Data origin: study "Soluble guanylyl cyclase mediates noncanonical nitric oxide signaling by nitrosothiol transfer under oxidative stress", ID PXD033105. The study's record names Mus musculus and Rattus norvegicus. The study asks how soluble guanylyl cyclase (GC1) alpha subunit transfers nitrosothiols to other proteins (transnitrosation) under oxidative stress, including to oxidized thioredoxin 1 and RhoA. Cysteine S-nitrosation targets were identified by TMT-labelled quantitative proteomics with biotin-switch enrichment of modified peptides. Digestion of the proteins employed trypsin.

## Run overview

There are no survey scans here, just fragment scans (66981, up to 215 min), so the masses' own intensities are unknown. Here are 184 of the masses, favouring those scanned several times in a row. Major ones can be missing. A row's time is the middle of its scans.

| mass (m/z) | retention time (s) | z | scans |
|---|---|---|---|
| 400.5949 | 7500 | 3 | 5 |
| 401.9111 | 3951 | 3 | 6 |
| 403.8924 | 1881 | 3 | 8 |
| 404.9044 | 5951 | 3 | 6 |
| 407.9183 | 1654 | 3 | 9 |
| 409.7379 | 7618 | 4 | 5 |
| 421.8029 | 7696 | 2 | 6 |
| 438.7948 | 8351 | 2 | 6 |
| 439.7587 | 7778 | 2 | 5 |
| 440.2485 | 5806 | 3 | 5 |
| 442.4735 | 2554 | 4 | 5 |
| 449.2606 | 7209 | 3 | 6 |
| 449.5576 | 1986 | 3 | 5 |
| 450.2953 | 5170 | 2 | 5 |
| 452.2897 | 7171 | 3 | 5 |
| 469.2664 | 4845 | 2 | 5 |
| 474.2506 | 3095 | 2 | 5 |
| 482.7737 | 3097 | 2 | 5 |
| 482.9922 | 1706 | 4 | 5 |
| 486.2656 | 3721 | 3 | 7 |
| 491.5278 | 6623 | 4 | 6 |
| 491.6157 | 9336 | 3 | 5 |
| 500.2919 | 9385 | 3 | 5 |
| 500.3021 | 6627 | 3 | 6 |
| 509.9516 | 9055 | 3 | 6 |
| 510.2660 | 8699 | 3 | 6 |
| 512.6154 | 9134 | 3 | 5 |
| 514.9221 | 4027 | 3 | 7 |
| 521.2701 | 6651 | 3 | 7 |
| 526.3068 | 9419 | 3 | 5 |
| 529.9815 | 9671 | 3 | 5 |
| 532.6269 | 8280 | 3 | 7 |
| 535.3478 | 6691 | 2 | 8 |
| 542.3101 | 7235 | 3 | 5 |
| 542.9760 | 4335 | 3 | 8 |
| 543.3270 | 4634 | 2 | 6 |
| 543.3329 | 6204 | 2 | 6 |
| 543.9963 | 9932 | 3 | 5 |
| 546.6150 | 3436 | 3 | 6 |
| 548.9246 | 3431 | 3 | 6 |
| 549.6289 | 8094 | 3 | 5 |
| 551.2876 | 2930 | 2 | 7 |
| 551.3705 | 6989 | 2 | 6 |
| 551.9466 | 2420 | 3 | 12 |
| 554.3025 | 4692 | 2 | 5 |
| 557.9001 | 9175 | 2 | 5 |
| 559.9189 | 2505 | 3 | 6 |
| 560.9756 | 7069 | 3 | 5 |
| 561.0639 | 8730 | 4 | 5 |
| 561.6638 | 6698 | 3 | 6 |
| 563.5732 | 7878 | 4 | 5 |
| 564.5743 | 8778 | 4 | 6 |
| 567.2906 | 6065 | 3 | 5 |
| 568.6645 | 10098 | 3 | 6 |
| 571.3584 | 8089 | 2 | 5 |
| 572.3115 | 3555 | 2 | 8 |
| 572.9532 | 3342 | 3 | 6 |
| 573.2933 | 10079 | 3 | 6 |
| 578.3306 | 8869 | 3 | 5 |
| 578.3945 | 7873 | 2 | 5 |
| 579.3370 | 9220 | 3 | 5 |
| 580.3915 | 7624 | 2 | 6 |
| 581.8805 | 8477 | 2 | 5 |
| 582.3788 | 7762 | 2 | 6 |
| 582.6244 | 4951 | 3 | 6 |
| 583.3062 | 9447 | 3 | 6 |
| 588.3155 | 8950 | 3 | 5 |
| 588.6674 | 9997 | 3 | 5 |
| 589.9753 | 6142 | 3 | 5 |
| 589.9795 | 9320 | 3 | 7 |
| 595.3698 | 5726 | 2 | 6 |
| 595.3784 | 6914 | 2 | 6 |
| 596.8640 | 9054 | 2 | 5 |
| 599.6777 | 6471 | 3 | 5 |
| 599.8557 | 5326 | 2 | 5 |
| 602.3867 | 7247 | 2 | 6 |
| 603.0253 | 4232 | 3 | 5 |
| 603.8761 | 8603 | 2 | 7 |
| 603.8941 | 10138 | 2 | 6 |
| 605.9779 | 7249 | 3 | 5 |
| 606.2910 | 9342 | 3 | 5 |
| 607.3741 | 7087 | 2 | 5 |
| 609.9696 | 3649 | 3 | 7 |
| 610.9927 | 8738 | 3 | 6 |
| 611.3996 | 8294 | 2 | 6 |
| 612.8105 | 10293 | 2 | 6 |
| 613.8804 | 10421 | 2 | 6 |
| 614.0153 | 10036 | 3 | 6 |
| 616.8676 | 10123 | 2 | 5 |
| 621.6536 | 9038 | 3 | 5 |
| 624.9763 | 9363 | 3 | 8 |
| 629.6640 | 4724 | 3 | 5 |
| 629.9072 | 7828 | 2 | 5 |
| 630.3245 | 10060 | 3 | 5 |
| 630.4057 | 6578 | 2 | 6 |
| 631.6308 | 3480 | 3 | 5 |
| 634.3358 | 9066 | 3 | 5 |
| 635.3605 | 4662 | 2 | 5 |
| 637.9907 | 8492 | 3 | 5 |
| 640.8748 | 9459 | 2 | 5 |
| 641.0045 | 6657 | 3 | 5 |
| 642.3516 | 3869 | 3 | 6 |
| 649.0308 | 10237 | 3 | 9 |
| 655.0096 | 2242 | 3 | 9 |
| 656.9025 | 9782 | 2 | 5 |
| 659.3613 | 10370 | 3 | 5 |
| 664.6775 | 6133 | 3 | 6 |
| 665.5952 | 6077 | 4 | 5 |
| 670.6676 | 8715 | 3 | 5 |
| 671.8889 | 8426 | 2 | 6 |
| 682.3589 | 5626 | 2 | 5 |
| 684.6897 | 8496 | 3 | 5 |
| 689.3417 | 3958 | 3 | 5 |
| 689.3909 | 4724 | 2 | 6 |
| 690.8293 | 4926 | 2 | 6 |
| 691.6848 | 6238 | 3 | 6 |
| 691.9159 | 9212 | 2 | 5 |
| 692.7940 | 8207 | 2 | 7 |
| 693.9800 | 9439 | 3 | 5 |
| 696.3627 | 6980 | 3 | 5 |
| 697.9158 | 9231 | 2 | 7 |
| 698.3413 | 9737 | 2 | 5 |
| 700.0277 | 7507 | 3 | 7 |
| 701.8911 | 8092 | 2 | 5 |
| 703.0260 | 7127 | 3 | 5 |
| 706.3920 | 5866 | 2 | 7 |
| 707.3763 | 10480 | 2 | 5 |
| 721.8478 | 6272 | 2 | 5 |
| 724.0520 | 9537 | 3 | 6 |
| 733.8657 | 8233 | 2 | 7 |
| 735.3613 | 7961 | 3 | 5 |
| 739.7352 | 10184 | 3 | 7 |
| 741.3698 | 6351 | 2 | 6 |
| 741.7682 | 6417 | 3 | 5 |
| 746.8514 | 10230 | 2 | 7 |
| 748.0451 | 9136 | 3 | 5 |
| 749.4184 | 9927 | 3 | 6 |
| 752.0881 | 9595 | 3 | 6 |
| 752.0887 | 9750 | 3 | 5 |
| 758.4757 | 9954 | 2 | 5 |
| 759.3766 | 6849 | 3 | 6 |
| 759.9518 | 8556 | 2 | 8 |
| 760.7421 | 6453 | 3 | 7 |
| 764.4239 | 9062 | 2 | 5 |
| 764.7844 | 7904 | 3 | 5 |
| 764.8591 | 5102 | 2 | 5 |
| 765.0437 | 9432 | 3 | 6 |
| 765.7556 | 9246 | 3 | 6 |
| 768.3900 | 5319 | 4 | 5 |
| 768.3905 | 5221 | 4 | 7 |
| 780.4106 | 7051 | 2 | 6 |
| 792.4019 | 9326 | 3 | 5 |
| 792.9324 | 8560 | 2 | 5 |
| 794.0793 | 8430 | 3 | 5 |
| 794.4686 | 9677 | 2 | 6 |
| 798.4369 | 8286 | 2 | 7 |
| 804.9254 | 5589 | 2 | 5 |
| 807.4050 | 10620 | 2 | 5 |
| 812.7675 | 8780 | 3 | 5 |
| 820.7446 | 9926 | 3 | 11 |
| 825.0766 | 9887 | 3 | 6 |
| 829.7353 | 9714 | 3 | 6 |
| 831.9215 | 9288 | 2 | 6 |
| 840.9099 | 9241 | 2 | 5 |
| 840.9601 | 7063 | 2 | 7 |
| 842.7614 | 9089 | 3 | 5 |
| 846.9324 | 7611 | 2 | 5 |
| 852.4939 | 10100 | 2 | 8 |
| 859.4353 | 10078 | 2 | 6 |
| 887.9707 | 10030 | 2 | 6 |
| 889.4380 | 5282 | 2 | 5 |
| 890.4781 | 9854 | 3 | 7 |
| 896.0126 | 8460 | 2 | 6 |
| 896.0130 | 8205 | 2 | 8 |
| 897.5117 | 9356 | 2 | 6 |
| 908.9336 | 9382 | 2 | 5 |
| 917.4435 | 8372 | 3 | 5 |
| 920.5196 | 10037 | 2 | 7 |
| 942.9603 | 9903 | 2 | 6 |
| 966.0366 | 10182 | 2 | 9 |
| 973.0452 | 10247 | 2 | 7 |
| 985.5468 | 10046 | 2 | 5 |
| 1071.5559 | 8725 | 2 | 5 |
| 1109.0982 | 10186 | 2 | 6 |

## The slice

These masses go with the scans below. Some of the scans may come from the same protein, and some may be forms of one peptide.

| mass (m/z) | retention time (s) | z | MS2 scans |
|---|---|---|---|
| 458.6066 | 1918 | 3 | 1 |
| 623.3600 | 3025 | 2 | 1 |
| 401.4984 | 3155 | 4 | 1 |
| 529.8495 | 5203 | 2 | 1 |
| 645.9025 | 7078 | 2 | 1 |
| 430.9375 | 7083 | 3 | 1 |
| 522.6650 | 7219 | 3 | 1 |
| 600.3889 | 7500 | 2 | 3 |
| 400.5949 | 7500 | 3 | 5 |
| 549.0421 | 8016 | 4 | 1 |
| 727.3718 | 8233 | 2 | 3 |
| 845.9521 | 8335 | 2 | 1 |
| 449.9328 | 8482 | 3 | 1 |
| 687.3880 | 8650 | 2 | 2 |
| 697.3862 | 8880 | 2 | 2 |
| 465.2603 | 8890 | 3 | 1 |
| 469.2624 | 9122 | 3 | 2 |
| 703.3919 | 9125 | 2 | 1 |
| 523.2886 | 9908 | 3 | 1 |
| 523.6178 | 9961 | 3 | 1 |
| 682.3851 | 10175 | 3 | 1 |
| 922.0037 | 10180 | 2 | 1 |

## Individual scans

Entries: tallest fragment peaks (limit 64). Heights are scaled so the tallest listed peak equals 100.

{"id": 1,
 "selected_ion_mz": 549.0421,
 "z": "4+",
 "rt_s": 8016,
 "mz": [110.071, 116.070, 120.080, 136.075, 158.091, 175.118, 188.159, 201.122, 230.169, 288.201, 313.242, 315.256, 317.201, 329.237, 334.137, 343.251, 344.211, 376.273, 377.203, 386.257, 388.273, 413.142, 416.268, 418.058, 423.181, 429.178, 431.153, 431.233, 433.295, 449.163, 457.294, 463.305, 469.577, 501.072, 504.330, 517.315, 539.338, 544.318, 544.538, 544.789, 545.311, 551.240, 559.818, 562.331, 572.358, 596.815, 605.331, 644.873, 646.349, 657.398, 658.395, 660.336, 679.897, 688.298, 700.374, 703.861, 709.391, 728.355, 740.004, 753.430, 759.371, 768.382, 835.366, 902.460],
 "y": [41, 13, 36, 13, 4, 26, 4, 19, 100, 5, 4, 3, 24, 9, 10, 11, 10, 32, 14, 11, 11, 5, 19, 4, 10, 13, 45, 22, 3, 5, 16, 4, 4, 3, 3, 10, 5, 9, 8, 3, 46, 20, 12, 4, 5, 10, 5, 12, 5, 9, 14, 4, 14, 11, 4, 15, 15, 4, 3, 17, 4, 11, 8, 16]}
Rank 1: (+229.16)-SVELEDVK(+229.16)FHQC(+45.99)VR 0.99
Source protein: AP-1 complex subunit mu-1 (Ap1m1, Q32Q06, Rattus norvegicus) (or a close relative)
Fragment ions: 110.071 (imm. H); 120.080 (imm. F); 158.091 (y1-NH3); 175.118 (y1); 230.169 (tag ion); 317.201 (b1); 388.273 (a2); 416.268 (b2); 423.181 (y3); 431.233 (y8^3+); 469.577 (y9^3+); 517.315 (a3); 544.538 (parent-H2O^4+); 544.789 (parent-NH3^4+); 545.311 (b3); 551.240 (y4); 572.358 (int. DVK(+229.16)); 596.815 (y7^2+); 646.349 (y8^2+); 658.395 (b4); 679.897 (b8^2+); 688.298 (y5); 703.861 (y9^2+); 753.430 (b9^2+); 759.371 (y10-H2O^2+); 768.382 (y10^2+); 835.366 (y6); 902.460 (b6)

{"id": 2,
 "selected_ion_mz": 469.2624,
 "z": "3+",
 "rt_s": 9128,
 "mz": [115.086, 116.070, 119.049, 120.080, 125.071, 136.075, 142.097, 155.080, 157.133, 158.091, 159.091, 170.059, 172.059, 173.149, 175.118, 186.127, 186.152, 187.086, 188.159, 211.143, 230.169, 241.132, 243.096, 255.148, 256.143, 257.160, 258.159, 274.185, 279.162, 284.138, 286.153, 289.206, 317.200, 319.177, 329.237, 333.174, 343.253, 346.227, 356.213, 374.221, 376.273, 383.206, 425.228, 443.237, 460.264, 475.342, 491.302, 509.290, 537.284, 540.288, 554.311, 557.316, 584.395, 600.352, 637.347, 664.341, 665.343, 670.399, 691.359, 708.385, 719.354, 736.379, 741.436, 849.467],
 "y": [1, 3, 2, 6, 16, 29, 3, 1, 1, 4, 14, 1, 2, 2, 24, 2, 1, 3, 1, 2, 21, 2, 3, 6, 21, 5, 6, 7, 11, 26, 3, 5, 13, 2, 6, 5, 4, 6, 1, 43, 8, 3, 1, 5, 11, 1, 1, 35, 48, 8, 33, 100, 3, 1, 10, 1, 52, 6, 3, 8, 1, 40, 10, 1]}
Rank 1: (+229.16)-SGYQALPWVR 0.99
Source protein: AP-1 complex subunit mu-1 (Ap1m1, Q32Q06, Rattus norvegicus) (or a close relative)
Fragment ions: 136.075 (imm. Y); 158.091 (y1-NH3); 159.091 (imm. W); 175.118 (y1); 211.143 (int. LP); 230.169 (tag ion); 256.143 (int. PW-CO); 257.160 (y2-NH3); 258.159 (int. WV-CO); 274.185 (y2); 279.162 (y4^2+); 284.138 (int. PW); 286.153 (int. WV); 289.206 (a1); 317.200 (b1); 346.227 (a2); 356.213 (b2-H2O); 374.221 (b2); 383.206 (int. PWV); 443.237 (y3-NH3); 460.264 (y3); 509.290 (a3); 537.284 (b3); 540.288 (y4-NH3); 557.316 (y4); 637.347 (a4); 665.343 (b4); 670.399 (y5); 708.385 (a5); 719.354 (b5-NH3); 736.379 (b5); 741.436 (y6); 849.467 (b6)

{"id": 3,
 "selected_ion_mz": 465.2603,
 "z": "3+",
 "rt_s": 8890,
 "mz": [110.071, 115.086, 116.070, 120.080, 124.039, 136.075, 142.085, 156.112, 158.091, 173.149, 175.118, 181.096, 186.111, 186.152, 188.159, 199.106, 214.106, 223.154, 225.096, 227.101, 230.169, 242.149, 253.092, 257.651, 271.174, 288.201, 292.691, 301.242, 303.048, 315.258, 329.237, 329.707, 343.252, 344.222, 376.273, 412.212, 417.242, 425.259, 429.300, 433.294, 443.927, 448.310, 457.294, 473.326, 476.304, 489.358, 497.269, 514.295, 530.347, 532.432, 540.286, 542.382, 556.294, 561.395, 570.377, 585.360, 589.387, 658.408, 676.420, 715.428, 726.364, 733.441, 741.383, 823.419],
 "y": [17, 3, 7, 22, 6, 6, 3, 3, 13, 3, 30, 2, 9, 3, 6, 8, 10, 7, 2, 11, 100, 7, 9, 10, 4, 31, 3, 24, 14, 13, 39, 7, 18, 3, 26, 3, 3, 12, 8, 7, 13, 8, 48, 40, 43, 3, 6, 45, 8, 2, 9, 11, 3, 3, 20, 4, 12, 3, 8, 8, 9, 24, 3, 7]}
Rank 1: (+229.16)-VFLSGM(+15.99)PELR 0.99
Source protein: AP-1 complex subunit mu-1 (Ap1m1, Q32Q06, Rattus norvegicus) (or a close relative)
Fragment ions: 120.080 (imm. F); 158.091 (y1-NH3); 175.118 (y1); 230.169 (tag ion); 257.651 (y4^2+); 271.174 (y2-NH3); 288.201 (y2); 301.242 (a1); 329.237 (b1); 417.242 (y3); 443.927 (parent-CH4SO^3+); 448.310 (a2); 476.304 (b2); 497.269 (y4-NH3); 514.295 (y4); 561.395 (a3); 589.387 (b3); 658.408 (b4-H2O); 676.420 (b4); 715.428 (b5-H2O); 733.441 (b5); 741.383 (y7-CH4SO)
Probably co-isolated: (+229.16)-LNIPWDHIR/3 at m/z 464.93, with 425.259 (y3); 457.294 (b2); 540.286 (y4); 570.377 (b3); 726.364 (y5); 823.419 (y6)

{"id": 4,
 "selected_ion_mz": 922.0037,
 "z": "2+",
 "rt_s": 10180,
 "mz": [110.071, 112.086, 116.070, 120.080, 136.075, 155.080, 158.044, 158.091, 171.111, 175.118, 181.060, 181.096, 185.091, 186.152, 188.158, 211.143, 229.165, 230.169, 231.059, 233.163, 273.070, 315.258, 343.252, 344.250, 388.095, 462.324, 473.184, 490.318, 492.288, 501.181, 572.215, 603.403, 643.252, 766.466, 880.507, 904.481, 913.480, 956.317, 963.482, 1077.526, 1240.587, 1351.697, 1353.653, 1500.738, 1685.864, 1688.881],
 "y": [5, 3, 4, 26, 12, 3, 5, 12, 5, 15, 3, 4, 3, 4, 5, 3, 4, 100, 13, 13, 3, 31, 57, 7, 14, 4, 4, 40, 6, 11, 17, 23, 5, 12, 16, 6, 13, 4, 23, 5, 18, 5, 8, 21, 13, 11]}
Rank 1: (+229.16)-LFIYNPTSGEFLGR 0.90
Source protein: Sodium/potassium-transporting ATPase subunit beta-3 (Atp1b3, Q63377, Rattus norvegicus)
Fragment ions: 112.086 (imm. R-NH3); 120.080 (imm. F); 136.075 (imm. Y); 158.091 (y1-NH3); 171.111 (int. LG); 175.118 (y1); 230.169 (tag ion); 315.258 (a1); 343.252 (b1); 462.324 (a2); 490.318 (b2); 492.288 (y4); 603.403 (b3); 766.466 (b4); 880.507 (b5); 913.480 (parent-NH3^2+); 963.482 (y9); 1077.526 (y10); 1240.587 (y11); 1351.697 (b10); 1500.738 (y13)

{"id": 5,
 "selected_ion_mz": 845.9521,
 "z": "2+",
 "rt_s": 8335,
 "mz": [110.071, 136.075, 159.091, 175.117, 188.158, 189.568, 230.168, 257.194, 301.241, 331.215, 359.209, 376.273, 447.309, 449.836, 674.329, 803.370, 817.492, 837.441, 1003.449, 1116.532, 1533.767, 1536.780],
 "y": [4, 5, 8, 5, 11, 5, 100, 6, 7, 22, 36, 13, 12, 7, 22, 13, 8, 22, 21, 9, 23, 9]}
Rank 1: (+229.16)-EWEEAELQAK(+229.16) 0.99
Source protein: Amyloid beta precursor like protein 2 (Aplp2, P15943, Rattus norvegicus)
Fragment ions: 159.091 (imm. W); 230.168 (tag ion); 331.215 (a1); 359.209 (b1); 376.273 (y1); 447.309 (y2); 674.329 (b3); 803.370 (b4); 817.492 (y5); 837.441 (parent-NH3^2+); 1003.449 (b6); 1116.532 (b7)

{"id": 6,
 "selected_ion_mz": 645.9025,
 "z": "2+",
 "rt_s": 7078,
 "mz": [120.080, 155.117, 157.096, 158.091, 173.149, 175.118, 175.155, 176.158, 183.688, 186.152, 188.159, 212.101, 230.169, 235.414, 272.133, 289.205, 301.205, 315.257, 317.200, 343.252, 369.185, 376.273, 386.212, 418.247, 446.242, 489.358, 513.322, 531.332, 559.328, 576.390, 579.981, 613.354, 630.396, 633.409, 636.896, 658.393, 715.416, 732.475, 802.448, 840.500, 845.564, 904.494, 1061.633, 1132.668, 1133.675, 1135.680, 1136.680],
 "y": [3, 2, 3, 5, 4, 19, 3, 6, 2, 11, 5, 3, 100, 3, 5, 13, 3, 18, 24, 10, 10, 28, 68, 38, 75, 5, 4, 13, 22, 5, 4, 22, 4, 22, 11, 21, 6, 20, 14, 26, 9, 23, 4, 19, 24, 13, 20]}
Rank 1: (+229.16)-SEIVGSIK(+229.16) 0.99
Source protein: AP-1 complex subunit mu-1 (Ap1m1, Q32Q06, Rattus norvegicus)
Fragment ions: 157.096 (int. VG); 230.169 (tag ion); 289.205 (a1); 317.200 (b1); 376.273 (y1); 418.247 (a2); 446.242 (b2); 489.358 (y2); 531.332 (a3); 559.328 (b3); 576.390 (y3); 630.396 (a4); 633.409 (y4); 636.896 (parent-H2O^2+); 658.393 (b4); 715.416 (b5); 732.475 (y5); 802.448 (b6); 845.564 (y6)

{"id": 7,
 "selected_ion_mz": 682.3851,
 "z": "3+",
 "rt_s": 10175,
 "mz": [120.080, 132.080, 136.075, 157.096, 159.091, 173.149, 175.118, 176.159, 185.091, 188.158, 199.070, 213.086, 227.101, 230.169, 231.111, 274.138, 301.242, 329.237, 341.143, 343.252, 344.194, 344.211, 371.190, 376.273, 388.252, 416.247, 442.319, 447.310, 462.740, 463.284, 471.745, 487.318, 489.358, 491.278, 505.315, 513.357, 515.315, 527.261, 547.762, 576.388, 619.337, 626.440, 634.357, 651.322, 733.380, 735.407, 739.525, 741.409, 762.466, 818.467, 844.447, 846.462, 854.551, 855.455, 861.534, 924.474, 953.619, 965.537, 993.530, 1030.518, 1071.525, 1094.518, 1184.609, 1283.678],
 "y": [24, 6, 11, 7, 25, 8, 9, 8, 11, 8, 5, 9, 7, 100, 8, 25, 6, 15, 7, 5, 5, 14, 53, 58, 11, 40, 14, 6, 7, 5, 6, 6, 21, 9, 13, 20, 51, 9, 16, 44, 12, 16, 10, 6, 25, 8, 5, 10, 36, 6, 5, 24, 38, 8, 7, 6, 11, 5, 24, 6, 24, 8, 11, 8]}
Rank 1: (+229.16)-WVPENSEIVWSIK(+229.16) 0.99
Source protein: AP-1 complex subunit mu-1 (Ap1m1, Q32Q06, Rattus norvegicus)
Fragment ions: 159.091 (imm. W); 230.169 (tag ion); 341.143 (int. PEN); 376.273 (y1); 388.252 (a1); 416.247 (b1); 487.318 (a2); 489.358 (y2); 515.315 (b2); 576.388 (y3); 741.409 (b4); 762.466 (y4); 855.455 (b5); 861.534 (y5); 924.474 (b6-H2O); 1071.525 (b7); 1184.609 (b8); 1283.678 (b9)
Probably co-isolated: (+229.16)-VLALLDVPDM(+15.99)TQEK(+229.16)/3 at m/z 682.72, with 442.319 (b2); 505.315 (y2); 513.357 (b3); 626.440 (b4); 739.525 (b5); 854.551 (b6); 953.619 (b7)

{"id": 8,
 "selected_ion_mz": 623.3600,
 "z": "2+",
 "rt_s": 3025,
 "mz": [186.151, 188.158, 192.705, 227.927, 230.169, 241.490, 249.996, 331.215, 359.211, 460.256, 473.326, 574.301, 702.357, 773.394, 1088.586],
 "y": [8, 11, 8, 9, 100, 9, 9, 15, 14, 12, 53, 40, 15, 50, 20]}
Rank 1: (+229.16)-ETNQAPK(+229.16) 0.98
Source protein: Leucine-rich repeat-containing protein 59 (Lrrc59, Q5RJR8, Rattus norvegicus)
Fragment ions: 230.169 (tag ion); 331.215 (a1); 359.211 (b1); 460.256 (b2); 473.326 (y2); 574.301 (b3); 702.357 (b4); 773.394 (b5)

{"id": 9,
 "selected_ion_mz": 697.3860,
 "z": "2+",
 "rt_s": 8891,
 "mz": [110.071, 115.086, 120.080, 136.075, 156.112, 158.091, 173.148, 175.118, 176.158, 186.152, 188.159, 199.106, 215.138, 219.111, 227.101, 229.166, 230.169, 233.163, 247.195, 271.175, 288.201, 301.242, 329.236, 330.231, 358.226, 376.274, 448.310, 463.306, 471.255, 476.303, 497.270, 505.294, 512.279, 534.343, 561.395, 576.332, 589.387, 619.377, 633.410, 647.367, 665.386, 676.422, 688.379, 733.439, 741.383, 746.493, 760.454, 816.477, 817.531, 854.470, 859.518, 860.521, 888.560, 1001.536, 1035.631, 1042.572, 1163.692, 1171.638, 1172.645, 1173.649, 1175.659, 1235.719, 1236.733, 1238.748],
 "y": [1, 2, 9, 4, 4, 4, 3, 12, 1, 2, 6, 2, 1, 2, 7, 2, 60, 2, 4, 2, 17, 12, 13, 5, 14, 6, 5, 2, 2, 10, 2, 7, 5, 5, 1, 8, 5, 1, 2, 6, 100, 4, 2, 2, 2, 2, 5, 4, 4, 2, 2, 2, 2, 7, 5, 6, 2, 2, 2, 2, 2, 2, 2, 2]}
Same neutral mass as scan 3, at another charge and at about the same time. Recurring here: that scan's b1, b2, b3, b4, b5, y1 and y2.
Rank 1: (+229.16)-VFLSGM(+15.99)PELR 0.99
Source protein: AP-1 complex subunit mu-1 (Ap1m1, Q32Q06, Rattus norvegicus) (or a close relative)
Fragment ions: 120.080 (imm. F); 158.091 (y1-NH3); 175.118 (y1); 230.169 (tag ion); 271.175 (y2-NH3); 288.201 (y2); 301.242 (a1); 329.236 (b1); 448.310 (a2); 476.303 (b2); 497.270 (y4-NH3); 561.395 (a3); 589.387 (b3); 665.386 (parent-CH4SO^2+); 676.422 (b4); 688.379 (parent-H2O^2+); 733.439 (b5); 741.383 (y7-CH4SO); 816.477 (b6-CH4SO); 854.470 (y8-CH4SO); 1001.536 (y9-CH4SO); 1042.572 (b8-CH4SO)
Probably co-isolated: (+229.16)-QFAALVASK(+229.16)/2 at m/z 696.93, with 376.274 (y1); 463.306 (y2); 505.294 (b2); 534.343 (y3); 576.332 (b3); 633.410 (y4); 647.367 (b4); 746.493 (y5); 760.454 (b5); 817.531 (y6); 859.518 (b6); 888.560 (y7); 1035.631 (y8)

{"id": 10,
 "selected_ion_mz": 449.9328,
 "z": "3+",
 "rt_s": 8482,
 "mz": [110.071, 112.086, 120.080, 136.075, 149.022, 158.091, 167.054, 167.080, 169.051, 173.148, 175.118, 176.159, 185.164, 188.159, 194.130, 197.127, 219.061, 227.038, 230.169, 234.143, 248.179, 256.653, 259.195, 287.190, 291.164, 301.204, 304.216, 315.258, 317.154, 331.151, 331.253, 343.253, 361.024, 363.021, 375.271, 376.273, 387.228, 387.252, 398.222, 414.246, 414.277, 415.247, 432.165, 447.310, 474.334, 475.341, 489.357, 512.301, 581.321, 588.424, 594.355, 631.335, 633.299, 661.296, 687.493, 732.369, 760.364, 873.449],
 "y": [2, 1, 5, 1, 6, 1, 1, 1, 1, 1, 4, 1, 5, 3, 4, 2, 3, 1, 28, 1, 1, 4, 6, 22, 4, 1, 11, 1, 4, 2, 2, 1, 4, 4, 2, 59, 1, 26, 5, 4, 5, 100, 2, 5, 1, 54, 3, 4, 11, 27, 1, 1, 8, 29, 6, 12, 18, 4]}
Rank 1: (+229.16)-GQPC(+45.99)VLVK(+229.16) 0.99
Source protein: Sodium/potassium-transporting ATPase subunit beta-3 (Atp1b3, Q63377, Rattus norvegicus)
Fragment ions: 230.169 (tag ion); 259.195 (a1); 287.190 (b1); 376.273 (y1); 387.252 (a2); 398.222 (b2-NH3); 415.247 (b2); 475.341 (y2); 512.301 (b3); 588.424 (y3); 633.299 (a4); 661.296 (b4); 687.493 (y4); 732.369 (a5); 760.364 (b5); 873.449 (b6)

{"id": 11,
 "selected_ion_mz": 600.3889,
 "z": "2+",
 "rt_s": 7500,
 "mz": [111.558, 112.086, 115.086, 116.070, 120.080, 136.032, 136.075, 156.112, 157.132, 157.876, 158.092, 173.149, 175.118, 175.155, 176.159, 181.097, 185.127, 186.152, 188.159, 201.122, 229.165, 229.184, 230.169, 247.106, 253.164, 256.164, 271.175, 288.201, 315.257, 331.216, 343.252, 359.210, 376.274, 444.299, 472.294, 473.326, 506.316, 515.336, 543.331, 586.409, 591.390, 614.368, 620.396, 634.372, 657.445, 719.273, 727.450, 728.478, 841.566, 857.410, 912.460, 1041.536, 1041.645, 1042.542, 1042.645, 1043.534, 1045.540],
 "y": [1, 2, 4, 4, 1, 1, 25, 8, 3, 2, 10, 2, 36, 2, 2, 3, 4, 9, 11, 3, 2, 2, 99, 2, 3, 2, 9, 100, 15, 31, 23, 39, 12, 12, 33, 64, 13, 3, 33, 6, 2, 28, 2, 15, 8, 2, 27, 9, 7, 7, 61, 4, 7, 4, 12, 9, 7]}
Rank 1: (+229.16)-ELAALPK(+229.16) 0.99
Source protein: Leucine-rich repeat-containing protein 59 (Lrrc59, Q5RJR8, Rattus norvegicus)
Fragment ions: 230.169 (tag ion); 256.164 (int. LAA); 331.216 (a1); 359.210 (b1); 376.274 (y1); 444.299 (a2); 472.294 (b2); 473.326 (y2); 515.336 (a3); 543.331 (b3); 586.409 (y3); 614.368 (b4); 657.445 (y4); 727.450 (b5); 728.478 (y5); 841.566 (y6)

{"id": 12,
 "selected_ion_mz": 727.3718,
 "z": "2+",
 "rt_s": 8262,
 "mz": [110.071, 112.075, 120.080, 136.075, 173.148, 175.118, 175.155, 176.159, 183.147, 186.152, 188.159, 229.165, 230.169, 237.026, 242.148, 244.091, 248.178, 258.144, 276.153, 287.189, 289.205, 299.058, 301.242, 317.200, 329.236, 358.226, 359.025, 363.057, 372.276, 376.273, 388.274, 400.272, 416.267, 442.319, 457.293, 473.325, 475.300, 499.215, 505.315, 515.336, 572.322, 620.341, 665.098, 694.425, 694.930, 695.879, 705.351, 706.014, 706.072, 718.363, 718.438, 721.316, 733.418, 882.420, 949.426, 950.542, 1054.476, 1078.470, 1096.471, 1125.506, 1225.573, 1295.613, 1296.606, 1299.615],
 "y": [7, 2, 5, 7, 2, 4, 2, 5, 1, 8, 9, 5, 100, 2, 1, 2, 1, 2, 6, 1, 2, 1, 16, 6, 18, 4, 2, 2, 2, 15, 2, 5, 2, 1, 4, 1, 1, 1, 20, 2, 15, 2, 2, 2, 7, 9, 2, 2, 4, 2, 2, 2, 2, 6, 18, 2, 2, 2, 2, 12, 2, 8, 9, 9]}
Rank 1: (+229.16)-VAGDC(+45.99)LDEK(+229.16) 0.99
Source protein: Leucine-rich repeat-containing protein 59 (Lrrc59, Q5RJR8, Rattus norvegicus)
Fragment ions: 230.169 (tag ion); 244.091 (int. AGD); 301.242 (a1); 329.236 (b1); 372.276 (a2); 376.273 (y1); 400.272 (b2); 457.293 (b3); 505.315 (y2); 572.322 (b4); 620.341 (y3); 718.363 (parent-H2O^2+); 721.316 (b5); 733.418 (y4); 882.420 (y5); 949.426 (b7); 1054.476 (y7); 1078.470 (b8); 1125.506 (y8)

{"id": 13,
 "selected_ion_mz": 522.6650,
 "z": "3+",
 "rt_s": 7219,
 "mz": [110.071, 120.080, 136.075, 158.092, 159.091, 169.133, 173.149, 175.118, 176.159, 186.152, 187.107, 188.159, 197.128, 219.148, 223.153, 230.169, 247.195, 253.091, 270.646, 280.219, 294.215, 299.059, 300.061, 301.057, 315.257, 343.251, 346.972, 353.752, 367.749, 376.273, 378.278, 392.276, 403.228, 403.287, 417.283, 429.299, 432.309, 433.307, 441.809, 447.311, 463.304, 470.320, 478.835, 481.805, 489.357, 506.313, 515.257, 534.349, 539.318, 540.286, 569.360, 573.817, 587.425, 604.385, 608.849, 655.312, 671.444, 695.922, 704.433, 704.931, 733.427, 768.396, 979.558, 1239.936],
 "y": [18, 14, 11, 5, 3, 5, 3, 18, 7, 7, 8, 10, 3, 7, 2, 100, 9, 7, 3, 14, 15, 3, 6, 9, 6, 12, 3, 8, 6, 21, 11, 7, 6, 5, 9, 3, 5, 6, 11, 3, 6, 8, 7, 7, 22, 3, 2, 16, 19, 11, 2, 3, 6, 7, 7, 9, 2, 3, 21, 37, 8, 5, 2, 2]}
Rank 1: (+229.16)-K(+229.16)FVEDLK(+229.16) 0.98
Source protein: Sodium/potassium-transporting ATPase subunit beta-3 (Atp1b3, Q63377, Rattus norvegicus) (or a close relative)
Fragment ions: 120.080 (imm. F); 230.169 (tag ion); 294.215 (b1^2+); 367.749 (b2^2+); 376.273 (y1); 417.283 (b3^2+); 481.805 (b4^2+); 489.357 (y2); 539.318 (b5^2+); 587.425 (b1); 604.385 (y3); 733.427 (y4); 979.558 (y6)

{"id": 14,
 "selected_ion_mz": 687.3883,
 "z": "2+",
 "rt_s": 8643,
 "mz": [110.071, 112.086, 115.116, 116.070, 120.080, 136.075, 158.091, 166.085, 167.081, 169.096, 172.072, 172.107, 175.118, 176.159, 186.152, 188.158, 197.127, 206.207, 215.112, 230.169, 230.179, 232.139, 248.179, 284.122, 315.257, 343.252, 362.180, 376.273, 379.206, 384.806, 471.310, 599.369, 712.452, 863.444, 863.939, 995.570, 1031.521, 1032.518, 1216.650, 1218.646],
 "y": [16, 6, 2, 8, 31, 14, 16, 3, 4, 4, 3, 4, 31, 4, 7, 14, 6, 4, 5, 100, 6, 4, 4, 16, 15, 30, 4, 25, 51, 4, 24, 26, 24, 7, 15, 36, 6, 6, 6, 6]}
Rank 1: (+229.16)-LQQLPADFGR 0.99
Source protein: Leucine-rich repeat-containing protein 59 (Lrrc59, Q5RJR8, Rattus norvegicus)
Fragment ions: 112.086 (imm. R-NH3); 120.080 (imm. F); 158.091 (y1-NH3); 169.096 (int. PA); 175.118 (y1); 215.112 (y2-NH3); 230.169 (tag ion); 232.139 (y2); 284.122 (int. PAD); 315.257 (a1); 343.252 (b1); 362.180 (y3-NH3); 379.206 (y3); 471.310 (b2); 599.369 (b3); 712.452 (b4); 995.570 (b7); 1031.521 (y9); 1032.518 (y9 isotope)

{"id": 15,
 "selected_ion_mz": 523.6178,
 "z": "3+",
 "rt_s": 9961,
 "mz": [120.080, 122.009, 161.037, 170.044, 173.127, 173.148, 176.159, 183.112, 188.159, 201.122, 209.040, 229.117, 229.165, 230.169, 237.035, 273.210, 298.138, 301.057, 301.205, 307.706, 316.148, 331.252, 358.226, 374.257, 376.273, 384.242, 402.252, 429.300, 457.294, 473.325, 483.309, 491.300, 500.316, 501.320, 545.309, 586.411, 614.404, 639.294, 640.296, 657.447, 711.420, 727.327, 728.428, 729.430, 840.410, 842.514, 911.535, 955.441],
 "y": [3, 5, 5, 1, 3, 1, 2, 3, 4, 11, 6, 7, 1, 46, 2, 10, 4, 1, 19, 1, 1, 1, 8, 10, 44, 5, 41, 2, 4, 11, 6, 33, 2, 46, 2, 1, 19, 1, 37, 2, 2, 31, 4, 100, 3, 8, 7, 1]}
Rank 1: (+229.16)-ATVLDLSC(+45.99)N(+0.98)K(+229.16) 0.99
Source protein: Leucine-rich repeat-containing protein 59 (Lrrc59, Q5RJR8, Rattus norvegicus)
Fragment ions: 173.127 (int. TV-CO); 183.112 (int. TV-H2O); 201.122 (int. TV); 209.040 (int. SC(+45.99)-CO); 229.117 (int. LD); 230.169 (tag ion); 237.035 (int. SC(+45.99)); 273.210 (a1); 298.138 (int. DLS-H2O); 301.205 (b1); 316.148 (int. DLS); 374.257 (a2); 376.273 (y1); 384.242 (b2-H2O); 402.252 (b2); 473.325 (a3); 483.309 (b3-H2O); 491.300 (y2); 501.320 (b3); 586.411 (a4); 614.404 (b4); 640.296 (y3); 711.420 (b5-H2O); 727.327 (y4); 729.430 (b5); 840.410 (y5); 842.514 (b6); 911.535 (b7-H2O); 955.441 (y6)

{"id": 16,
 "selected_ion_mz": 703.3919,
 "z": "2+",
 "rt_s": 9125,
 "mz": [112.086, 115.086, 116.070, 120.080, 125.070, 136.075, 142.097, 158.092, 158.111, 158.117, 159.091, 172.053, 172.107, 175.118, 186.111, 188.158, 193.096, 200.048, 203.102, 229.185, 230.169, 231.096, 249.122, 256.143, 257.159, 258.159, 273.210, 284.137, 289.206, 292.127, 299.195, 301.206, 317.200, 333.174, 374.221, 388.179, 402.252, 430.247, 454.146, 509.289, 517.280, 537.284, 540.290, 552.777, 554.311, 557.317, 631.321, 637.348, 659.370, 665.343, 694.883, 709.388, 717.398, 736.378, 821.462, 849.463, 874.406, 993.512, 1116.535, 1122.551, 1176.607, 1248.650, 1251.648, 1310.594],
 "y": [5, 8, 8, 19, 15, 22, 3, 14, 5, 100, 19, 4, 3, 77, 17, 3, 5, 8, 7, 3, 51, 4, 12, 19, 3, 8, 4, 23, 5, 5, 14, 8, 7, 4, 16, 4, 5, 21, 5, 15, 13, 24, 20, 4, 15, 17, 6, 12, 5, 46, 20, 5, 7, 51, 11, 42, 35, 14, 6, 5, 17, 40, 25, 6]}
The same neutral mass as scan 2, at another charge and at about the same time. Recurring here: scan 2's b1, b2, b3, b4, b5, b6, y1 and y4.
Rank 1: (+229.16)-SGYQALPWVR 0.99
Source protein: AP-1 complex subunit mu-1 (Ap1m1, Q32Q06, Rattus norvegicus) (or a close relative)
Fragment ions: 112.086 (imm. R-NH3); 136.075 (imm. Y); 158.092 (y1-NH3); 159.091 (imm. W); 175.118 (y1); 230.169 (tag ion); 257.159 (y2-NH3); 289.206 (a1); 317.200 (b1); 374.221 (b2); 509.289 (a3); 537.284 (b3); 540.290 (y4-NH3); 557.317 (y4); 637.348 (a4); 665.343 (b4); 694.883 (parent-NH3^2+); 736.378 (b5); 821.462 (a6); 849.463 (b6)

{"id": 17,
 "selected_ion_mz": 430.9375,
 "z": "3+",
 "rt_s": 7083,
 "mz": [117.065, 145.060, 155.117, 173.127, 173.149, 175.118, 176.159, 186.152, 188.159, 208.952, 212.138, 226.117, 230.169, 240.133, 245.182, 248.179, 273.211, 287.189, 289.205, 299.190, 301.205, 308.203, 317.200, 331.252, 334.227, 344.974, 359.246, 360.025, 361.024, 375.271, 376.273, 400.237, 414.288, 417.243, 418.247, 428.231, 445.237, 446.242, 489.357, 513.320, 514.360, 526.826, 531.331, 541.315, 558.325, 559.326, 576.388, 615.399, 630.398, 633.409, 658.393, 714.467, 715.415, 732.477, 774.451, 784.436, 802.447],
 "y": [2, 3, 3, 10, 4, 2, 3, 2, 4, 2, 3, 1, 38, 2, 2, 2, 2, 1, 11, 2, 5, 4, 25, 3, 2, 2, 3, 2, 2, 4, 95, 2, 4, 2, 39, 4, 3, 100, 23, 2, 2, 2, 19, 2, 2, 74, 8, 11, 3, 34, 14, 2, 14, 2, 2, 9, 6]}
Same neutral mass as scan 6, at another charge and at about the same time. The peaks in common include that scan's b4, b5, b6, y1, y2, y3, y4 and y5.
Rank 1: (+229.16)-SEIVGSIK(+229.16) 0.99
Source protein: AP-1 complex subunit mu-1 (Ap1m1, Q32Q06, Rattus norvegicus)
Fragment ions: 117.065 (int. GS-CO); 145.060 (int. GS); 230.169 (tag ion); 245.182 (y2^2+); 289.205 (a1); 308.203 (y4-H2O^2+); 317.200 (b1); 359.246 (y1-NH3); 376.273 (y1); 418.247 (a2); 428.231 (b2-H2O); 446.242 (b2); 489.357 (y2); 531.331 (a3); 541.315 (b3-H2O); 559.326 (b3); 576.388 (y3); 615.399 (y4-H2O); 630.398 (a4); 633.409 (y4); 658.393 (b4); 714.467 (y5-H2O); 715.415 (b5); 732.477 (y5); 774.451 (a6); 784.436 (b6-H2O); 802.447 (b6)

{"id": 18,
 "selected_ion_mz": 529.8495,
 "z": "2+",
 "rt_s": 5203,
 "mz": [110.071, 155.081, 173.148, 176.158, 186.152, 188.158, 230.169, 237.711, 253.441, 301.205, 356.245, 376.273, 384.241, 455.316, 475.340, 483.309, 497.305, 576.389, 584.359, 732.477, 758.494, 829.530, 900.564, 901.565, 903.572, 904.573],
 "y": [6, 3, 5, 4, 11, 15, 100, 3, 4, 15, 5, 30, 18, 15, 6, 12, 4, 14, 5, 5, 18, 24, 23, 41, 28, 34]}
Rank 1: no reliable match

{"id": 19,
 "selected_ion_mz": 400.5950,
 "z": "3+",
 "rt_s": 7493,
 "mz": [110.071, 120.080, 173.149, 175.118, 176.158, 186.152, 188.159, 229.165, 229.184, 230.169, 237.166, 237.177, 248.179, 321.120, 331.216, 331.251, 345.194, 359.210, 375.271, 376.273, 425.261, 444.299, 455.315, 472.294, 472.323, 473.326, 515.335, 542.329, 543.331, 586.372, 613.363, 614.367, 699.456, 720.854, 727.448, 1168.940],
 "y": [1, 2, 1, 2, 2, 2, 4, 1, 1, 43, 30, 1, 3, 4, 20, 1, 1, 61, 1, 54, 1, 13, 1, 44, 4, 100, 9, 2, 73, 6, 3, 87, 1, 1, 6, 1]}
The same neutral mass as scan 11, at another charge and at about the same time. Shared peaks include scan 11's b1, b2, b3, b4, b5, y1 and y2.
Rank 1: (+229.16)-ELAALPK(+229.16) 0.99
Source protein: Leucine-rich repeat-containing protein 59 (Lrrc59, Q5RJR8, Rattus norvegicus)
Fragment ions: 230.169 (tag ion); 237.166 (y2^2+); 331.216 (a1); 359.210 (b1); 376.273 (y1); 444.299 (a2); 455.315 (y2-H2O); 472.294 (b2); 473.326 (y2); 515.335 (a3); 543.331 (b3); 586.372 (a4); 614.367 (b4); 699.456 (a5); 727.448 (b5)

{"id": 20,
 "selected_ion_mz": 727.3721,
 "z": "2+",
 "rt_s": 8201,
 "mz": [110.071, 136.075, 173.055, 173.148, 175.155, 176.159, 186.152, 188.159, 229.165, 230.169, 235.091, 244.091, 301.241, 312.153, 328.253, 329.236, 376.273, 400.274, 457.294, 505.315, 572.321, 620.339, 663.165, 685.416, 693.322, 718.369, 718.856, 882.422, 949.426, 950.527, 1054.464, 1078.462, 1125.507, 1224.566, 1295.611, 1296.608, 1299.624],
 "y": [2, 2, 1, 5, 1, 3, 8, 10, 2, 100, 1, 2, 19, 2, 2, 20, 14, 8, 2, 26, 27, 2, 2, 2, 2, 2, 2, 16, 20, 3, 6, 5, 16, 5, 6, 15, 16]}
The same precursor as scan 12. The peaks in common include scan 12's b7, b8, y1, y2, y3, y5, y7 and y8.
Rank 1: (+229.16)-VAGDC(+45.99)LDEK(+229.16) 0.99
Source protein: Leucine-rich repeat-containing protein 59 (Lrrc59, Q5RJR8, Rattus norvegicus)
Fragment ions: 173.055 (int. GD); 230.169 (tag ion); 244.091 (int. AGD); 301.241 (a1); 329.236 (b1); 376.273 (y1); 400.274 (b2); 457.294 (b3); 505.315 (y2); 572.321 (b4); 620.339 (y3); 718.369 (parent-H2O^2+); 718.856 (parent-NH3^2+); 882.422 (y5); 949.426 (b7); 1054.464 (y7); 1078.462 (b8); 1125.507 (y8)

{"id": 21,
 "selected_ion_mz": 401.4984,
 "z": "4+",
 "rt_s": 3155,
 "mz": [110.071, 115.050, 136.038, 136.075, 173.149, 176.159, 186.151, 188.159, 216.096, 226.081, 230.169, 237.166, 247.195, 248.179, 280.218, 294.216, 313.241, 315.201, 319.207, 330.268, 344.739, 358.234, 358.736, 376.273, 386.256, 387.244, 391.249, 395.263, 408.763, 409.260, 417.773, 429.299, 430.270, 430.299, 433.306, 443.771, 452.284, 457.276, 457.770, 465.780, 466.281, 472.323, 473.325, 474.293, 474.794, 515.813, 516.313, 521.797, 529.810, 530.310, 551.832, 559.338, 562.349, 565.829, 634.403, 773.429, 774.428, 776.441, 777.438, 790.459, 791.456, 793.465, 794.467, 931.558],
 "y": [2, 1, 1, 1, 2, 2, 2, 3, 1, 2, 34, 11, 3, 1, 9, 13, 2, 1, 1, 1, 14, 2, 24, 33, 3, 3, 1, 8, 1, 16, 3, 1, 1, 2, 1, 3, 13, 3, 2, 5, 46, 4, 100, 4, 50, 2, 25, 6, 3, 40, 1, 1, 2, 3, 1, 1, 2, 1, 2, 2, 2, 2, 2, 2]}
Rank 1: (+229.16)-K(+229.16)ETNQAPK(+229.16) 0.99
Source protein: Leucine-rich repeat-containing protein 59 (Lrrc59, Q5RJR8, Rattus norvegicus)
Fragment ions: 216.096 (int. TN); 230.169 (tag ion); 237.166 (y2^2+); 294.216 (b1^2+); 358.736 (b2^2+); 376.273 (y1); 409.260 (b3^2+); 457.276 (b4-H2O^2+); 457.770 (b4-NH3^2+); 466.281 (b4^2+); 473.325 (y2); 521.797 (b5-NH3^2+); 530.310 (b5^2+); 565.829 (b6^2+); 931.558 (b4)

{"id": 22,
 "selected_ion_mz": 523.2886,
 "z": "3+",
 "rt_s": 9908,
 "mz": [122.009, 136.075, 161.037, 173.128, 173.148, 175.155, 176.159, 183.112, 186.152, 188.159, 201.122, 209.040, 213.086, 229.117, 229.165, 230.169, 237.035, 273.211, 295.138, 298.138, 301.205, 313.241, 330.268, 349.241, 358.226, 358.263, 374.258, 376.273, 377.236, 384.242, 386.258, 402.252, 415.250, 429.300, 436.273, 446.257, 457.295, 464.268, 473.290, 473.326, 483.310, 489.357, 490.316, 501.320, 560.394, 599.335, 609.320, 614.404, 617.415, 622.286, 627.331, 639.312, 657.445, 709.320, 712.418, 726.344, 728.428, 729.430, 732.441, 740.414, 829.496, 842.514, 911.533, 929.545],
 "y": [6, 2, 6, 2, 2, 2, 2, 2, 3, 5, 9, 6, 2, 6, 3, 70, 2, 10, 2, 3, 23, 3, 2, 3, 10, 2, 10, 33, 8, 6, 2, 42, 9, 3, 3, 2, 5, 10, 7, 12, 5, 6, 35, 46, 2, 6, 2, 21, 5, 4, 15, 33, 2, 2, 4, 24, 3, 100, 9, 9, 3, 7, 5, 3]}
Relative to scan 15, the neutral mass is about 0.99 Da lighter. Recurring here: that scan's b1, b2, b3, b4, b5, b6 and y1. Moved by the same mass: scan 15's y2 to 490.316, y3 to 639.312, y4 to 726.344.
Rank 1: (+229.16)-ATVLDLSC(+45.99)NK(+229.16) 0.99
Source protein: Leucine-rich repeat-containing protein 59 (Lrrc59, Q5RJR8, Rattus norvegicus)
Fragment ions: 173.128 (int. TV-CO); 183.112 (int. TV-H2O); 201.122 (int. TV); 209.040 (int. SC(+45.99)-CO); 229.117 (int. LD); 230.169 (tag ion); 237.035 (int. SC(+45.99)); 273.211 (a1); 301.205 (b1); 358.263 (y1-H2O); 374.258 (a2); 376.273 (y1); 384.242 (b2-H2O); 402.252 (b2); 473.290 (y2-NH3); 473.326 (a3); 483.310 (b3-H2O); 490.316 (y2); 501.320 (b3); 614.404 (b4); 622.286 (y3-NH3); 639.312 (y3); 709.320 (y4-NH3); 726.344 (y4); 729.430 (b5); 842.514 (b6); 911.533 (b7-H2O); 929.545 (b7)

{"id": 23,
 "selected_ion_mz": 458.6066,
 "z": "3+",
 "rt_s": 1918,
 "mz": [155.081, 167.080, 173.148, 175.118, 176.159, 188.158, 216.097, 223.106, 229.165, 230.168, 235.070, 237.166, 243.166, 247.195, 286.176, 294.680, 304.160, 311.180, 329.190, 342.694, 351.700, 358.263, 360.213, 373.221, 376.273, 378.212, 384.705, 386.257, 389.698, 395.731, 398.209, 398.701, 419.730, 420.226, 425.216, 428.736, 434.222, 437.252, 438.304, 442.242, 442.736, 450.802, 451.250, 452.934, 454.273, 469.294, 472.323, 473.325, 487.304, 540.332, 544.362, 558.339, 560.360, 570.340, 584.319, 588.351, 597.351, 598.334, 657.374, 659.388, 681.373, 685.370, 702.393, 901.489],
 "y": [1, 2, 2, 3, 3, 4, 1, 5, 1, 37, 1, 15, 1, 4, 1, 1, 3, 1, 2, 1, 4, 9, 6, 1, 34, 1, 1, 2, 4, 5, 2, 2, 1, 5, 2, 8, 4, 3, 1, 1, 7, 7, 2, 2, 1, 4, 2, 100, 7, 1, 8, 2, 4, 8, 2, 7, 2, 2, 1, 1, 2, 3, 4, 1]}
Rank 1: K(+229.16)ETNQAPK(+229.16) 0.45 or (+229.16)-KETNQAPK(+229.16) 0.35 or something else 0.20
The fragments leave the site open.
Source protein: Leucine-rich repeat-containing protein 59 (Lrrc59, Q5RJR8, Rattus norvegicus), if the peptide is right
Fragment ions (best match): 216.097 (int. TN); 230.168 (tag ion); 237.166 (y2^2+); 294.680 (b3^2+); 342.694 (b4-H2O^2+); 351.700 (b4^2+); 358.263 (y1-H2O); 376.273 (y1); 442.242 (b6-H2O^2+); 442.736 (b6-NH3^2+); 451.250 (b6^2+); 452.934 (parent-NH3^3+); 469.294 (b2-H2O); 473.325 (y2); 487.304 (b2); 544.362 (y3); 560.360 (a3); 570.340 (b3-H2O); 588.351 (b3); 685.370 (b4-NH3); 702.393 (b4); 901.489 (b6)

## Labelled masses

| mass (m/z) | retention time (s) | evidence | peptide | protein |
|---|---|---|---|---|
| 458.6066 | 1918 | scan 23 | K(+229.16)ETNQAPK(+229.16) (only a guess) | Lrrc59, if the peptide is right |
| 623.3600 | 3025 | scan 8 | (+229.16)-ETNQAPK(+229.16) | Lrrc59 |
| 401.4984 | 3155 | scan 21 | (+229.16)-K(+229.16)ETNQAPK(+229.16) | Lrrc59 |
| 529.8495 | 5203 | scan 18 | unlabelled | - |
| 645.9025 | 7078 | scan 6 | (+229.16)-SEIVGSIK(+229.16) | Ap1m1 |
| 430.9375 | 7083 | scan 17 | (+229.16)-SEIVGSIK(+229.16) | Ap1m1 |
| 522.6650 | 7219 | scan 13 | (+229.16)-K(+229.16)FVEDLK(+229.16) | Atp1b3 (or a close relative) |
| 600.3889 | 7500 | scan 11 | (+229.16)-ELAALPK(+229.16) | Lrrc59 |
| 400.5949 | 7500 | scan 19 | (+229.16)-ELAALPK(+229.16) | Lrrc59 |
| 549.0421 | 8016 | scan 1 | (+229.16)-SVELEDVK(+229.16)FHQC(+45.99)VR | Ap1m1 (or a close relative) |
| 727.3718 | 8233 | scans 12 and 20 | (+229.16)-VAGDC(+45.99)LDEK(+229.16) | Lrrc59 |
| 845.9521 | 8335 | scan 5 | (+229.16)-EWEEAELQAK(+229.16) | Aplp2 |
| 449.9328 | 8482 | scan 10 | (+229.16)-GQPC(+45.99)VLVK(+229.16) | Atp1b3 |
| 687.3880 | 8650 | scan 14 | (+229.16)-LQQLPADFGR | Lrrc59 |
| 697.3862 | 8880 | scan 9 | (+229.16)-VFLSGM(+15.99)PELR | Ap1m1 (or a close relative) |
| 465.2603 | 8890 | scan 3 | (+229.16)-VFLSGM(+15.99)PELR | Ap1m1 (or a close relative) |
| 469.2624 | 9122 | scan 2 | (+229.16)-SGYQALPWVR | Ap1m1 (or a close relative) |
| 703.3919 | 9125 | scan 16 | (+229.16)-SGYQALPWVR | Ap1m1 (or a close relative) |
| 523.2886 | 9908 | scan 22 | (+229.16)-ATVLDLSC(+45.99)NK(+229.16) | Lrrc59 |
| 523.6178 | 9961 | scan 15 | (+229.16)-ATVLDLSC(+45.99)N(+0.98)K(+229.16) | Lrrc59 |
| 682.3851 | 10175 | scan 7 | (+229.16)-WVPENSEIVWSIK(+229.16) | Ap1m1 |
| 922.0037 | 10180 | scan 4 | (+229.16)-LFIYNPTSGEFLGR | Atp1b3 |

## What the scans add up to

- Scans 1, 2, 3, 6, 7, 9, 16 and 17: 5 peptides of AP-1 complex subunit mu-1 (Ap1m1, Q32Q06, Rattus norvegicus). These scans cover residues 192-199, 202-211, 230-243, 334-346 and 401-410 of its 423 residues. 3 of the peptides could also come from a close relative.
- Scans 4, 10 and 13: 3 peptides of Sodium/potassium-transporting ATPase subunit beta-3 (Atp1b3, Q63377, Rattus norvegicus). These scans cover residues 18-31, 105-111 and 167-174 of its 279 residues. 1 of the peptides could also come from a close relative.
- Scans 8, 11, 12, 14, 15, 19, 20, 21 and 22: 6 peptides of Leucine-rich repeat-containing protein 59 (Lrrc59, Q5RJR8, Rattus norvegicus). These scans cover residues 34-50, 74-83, 127-135 and 219-226 of its 307 residues. Scan 23 may belong here too.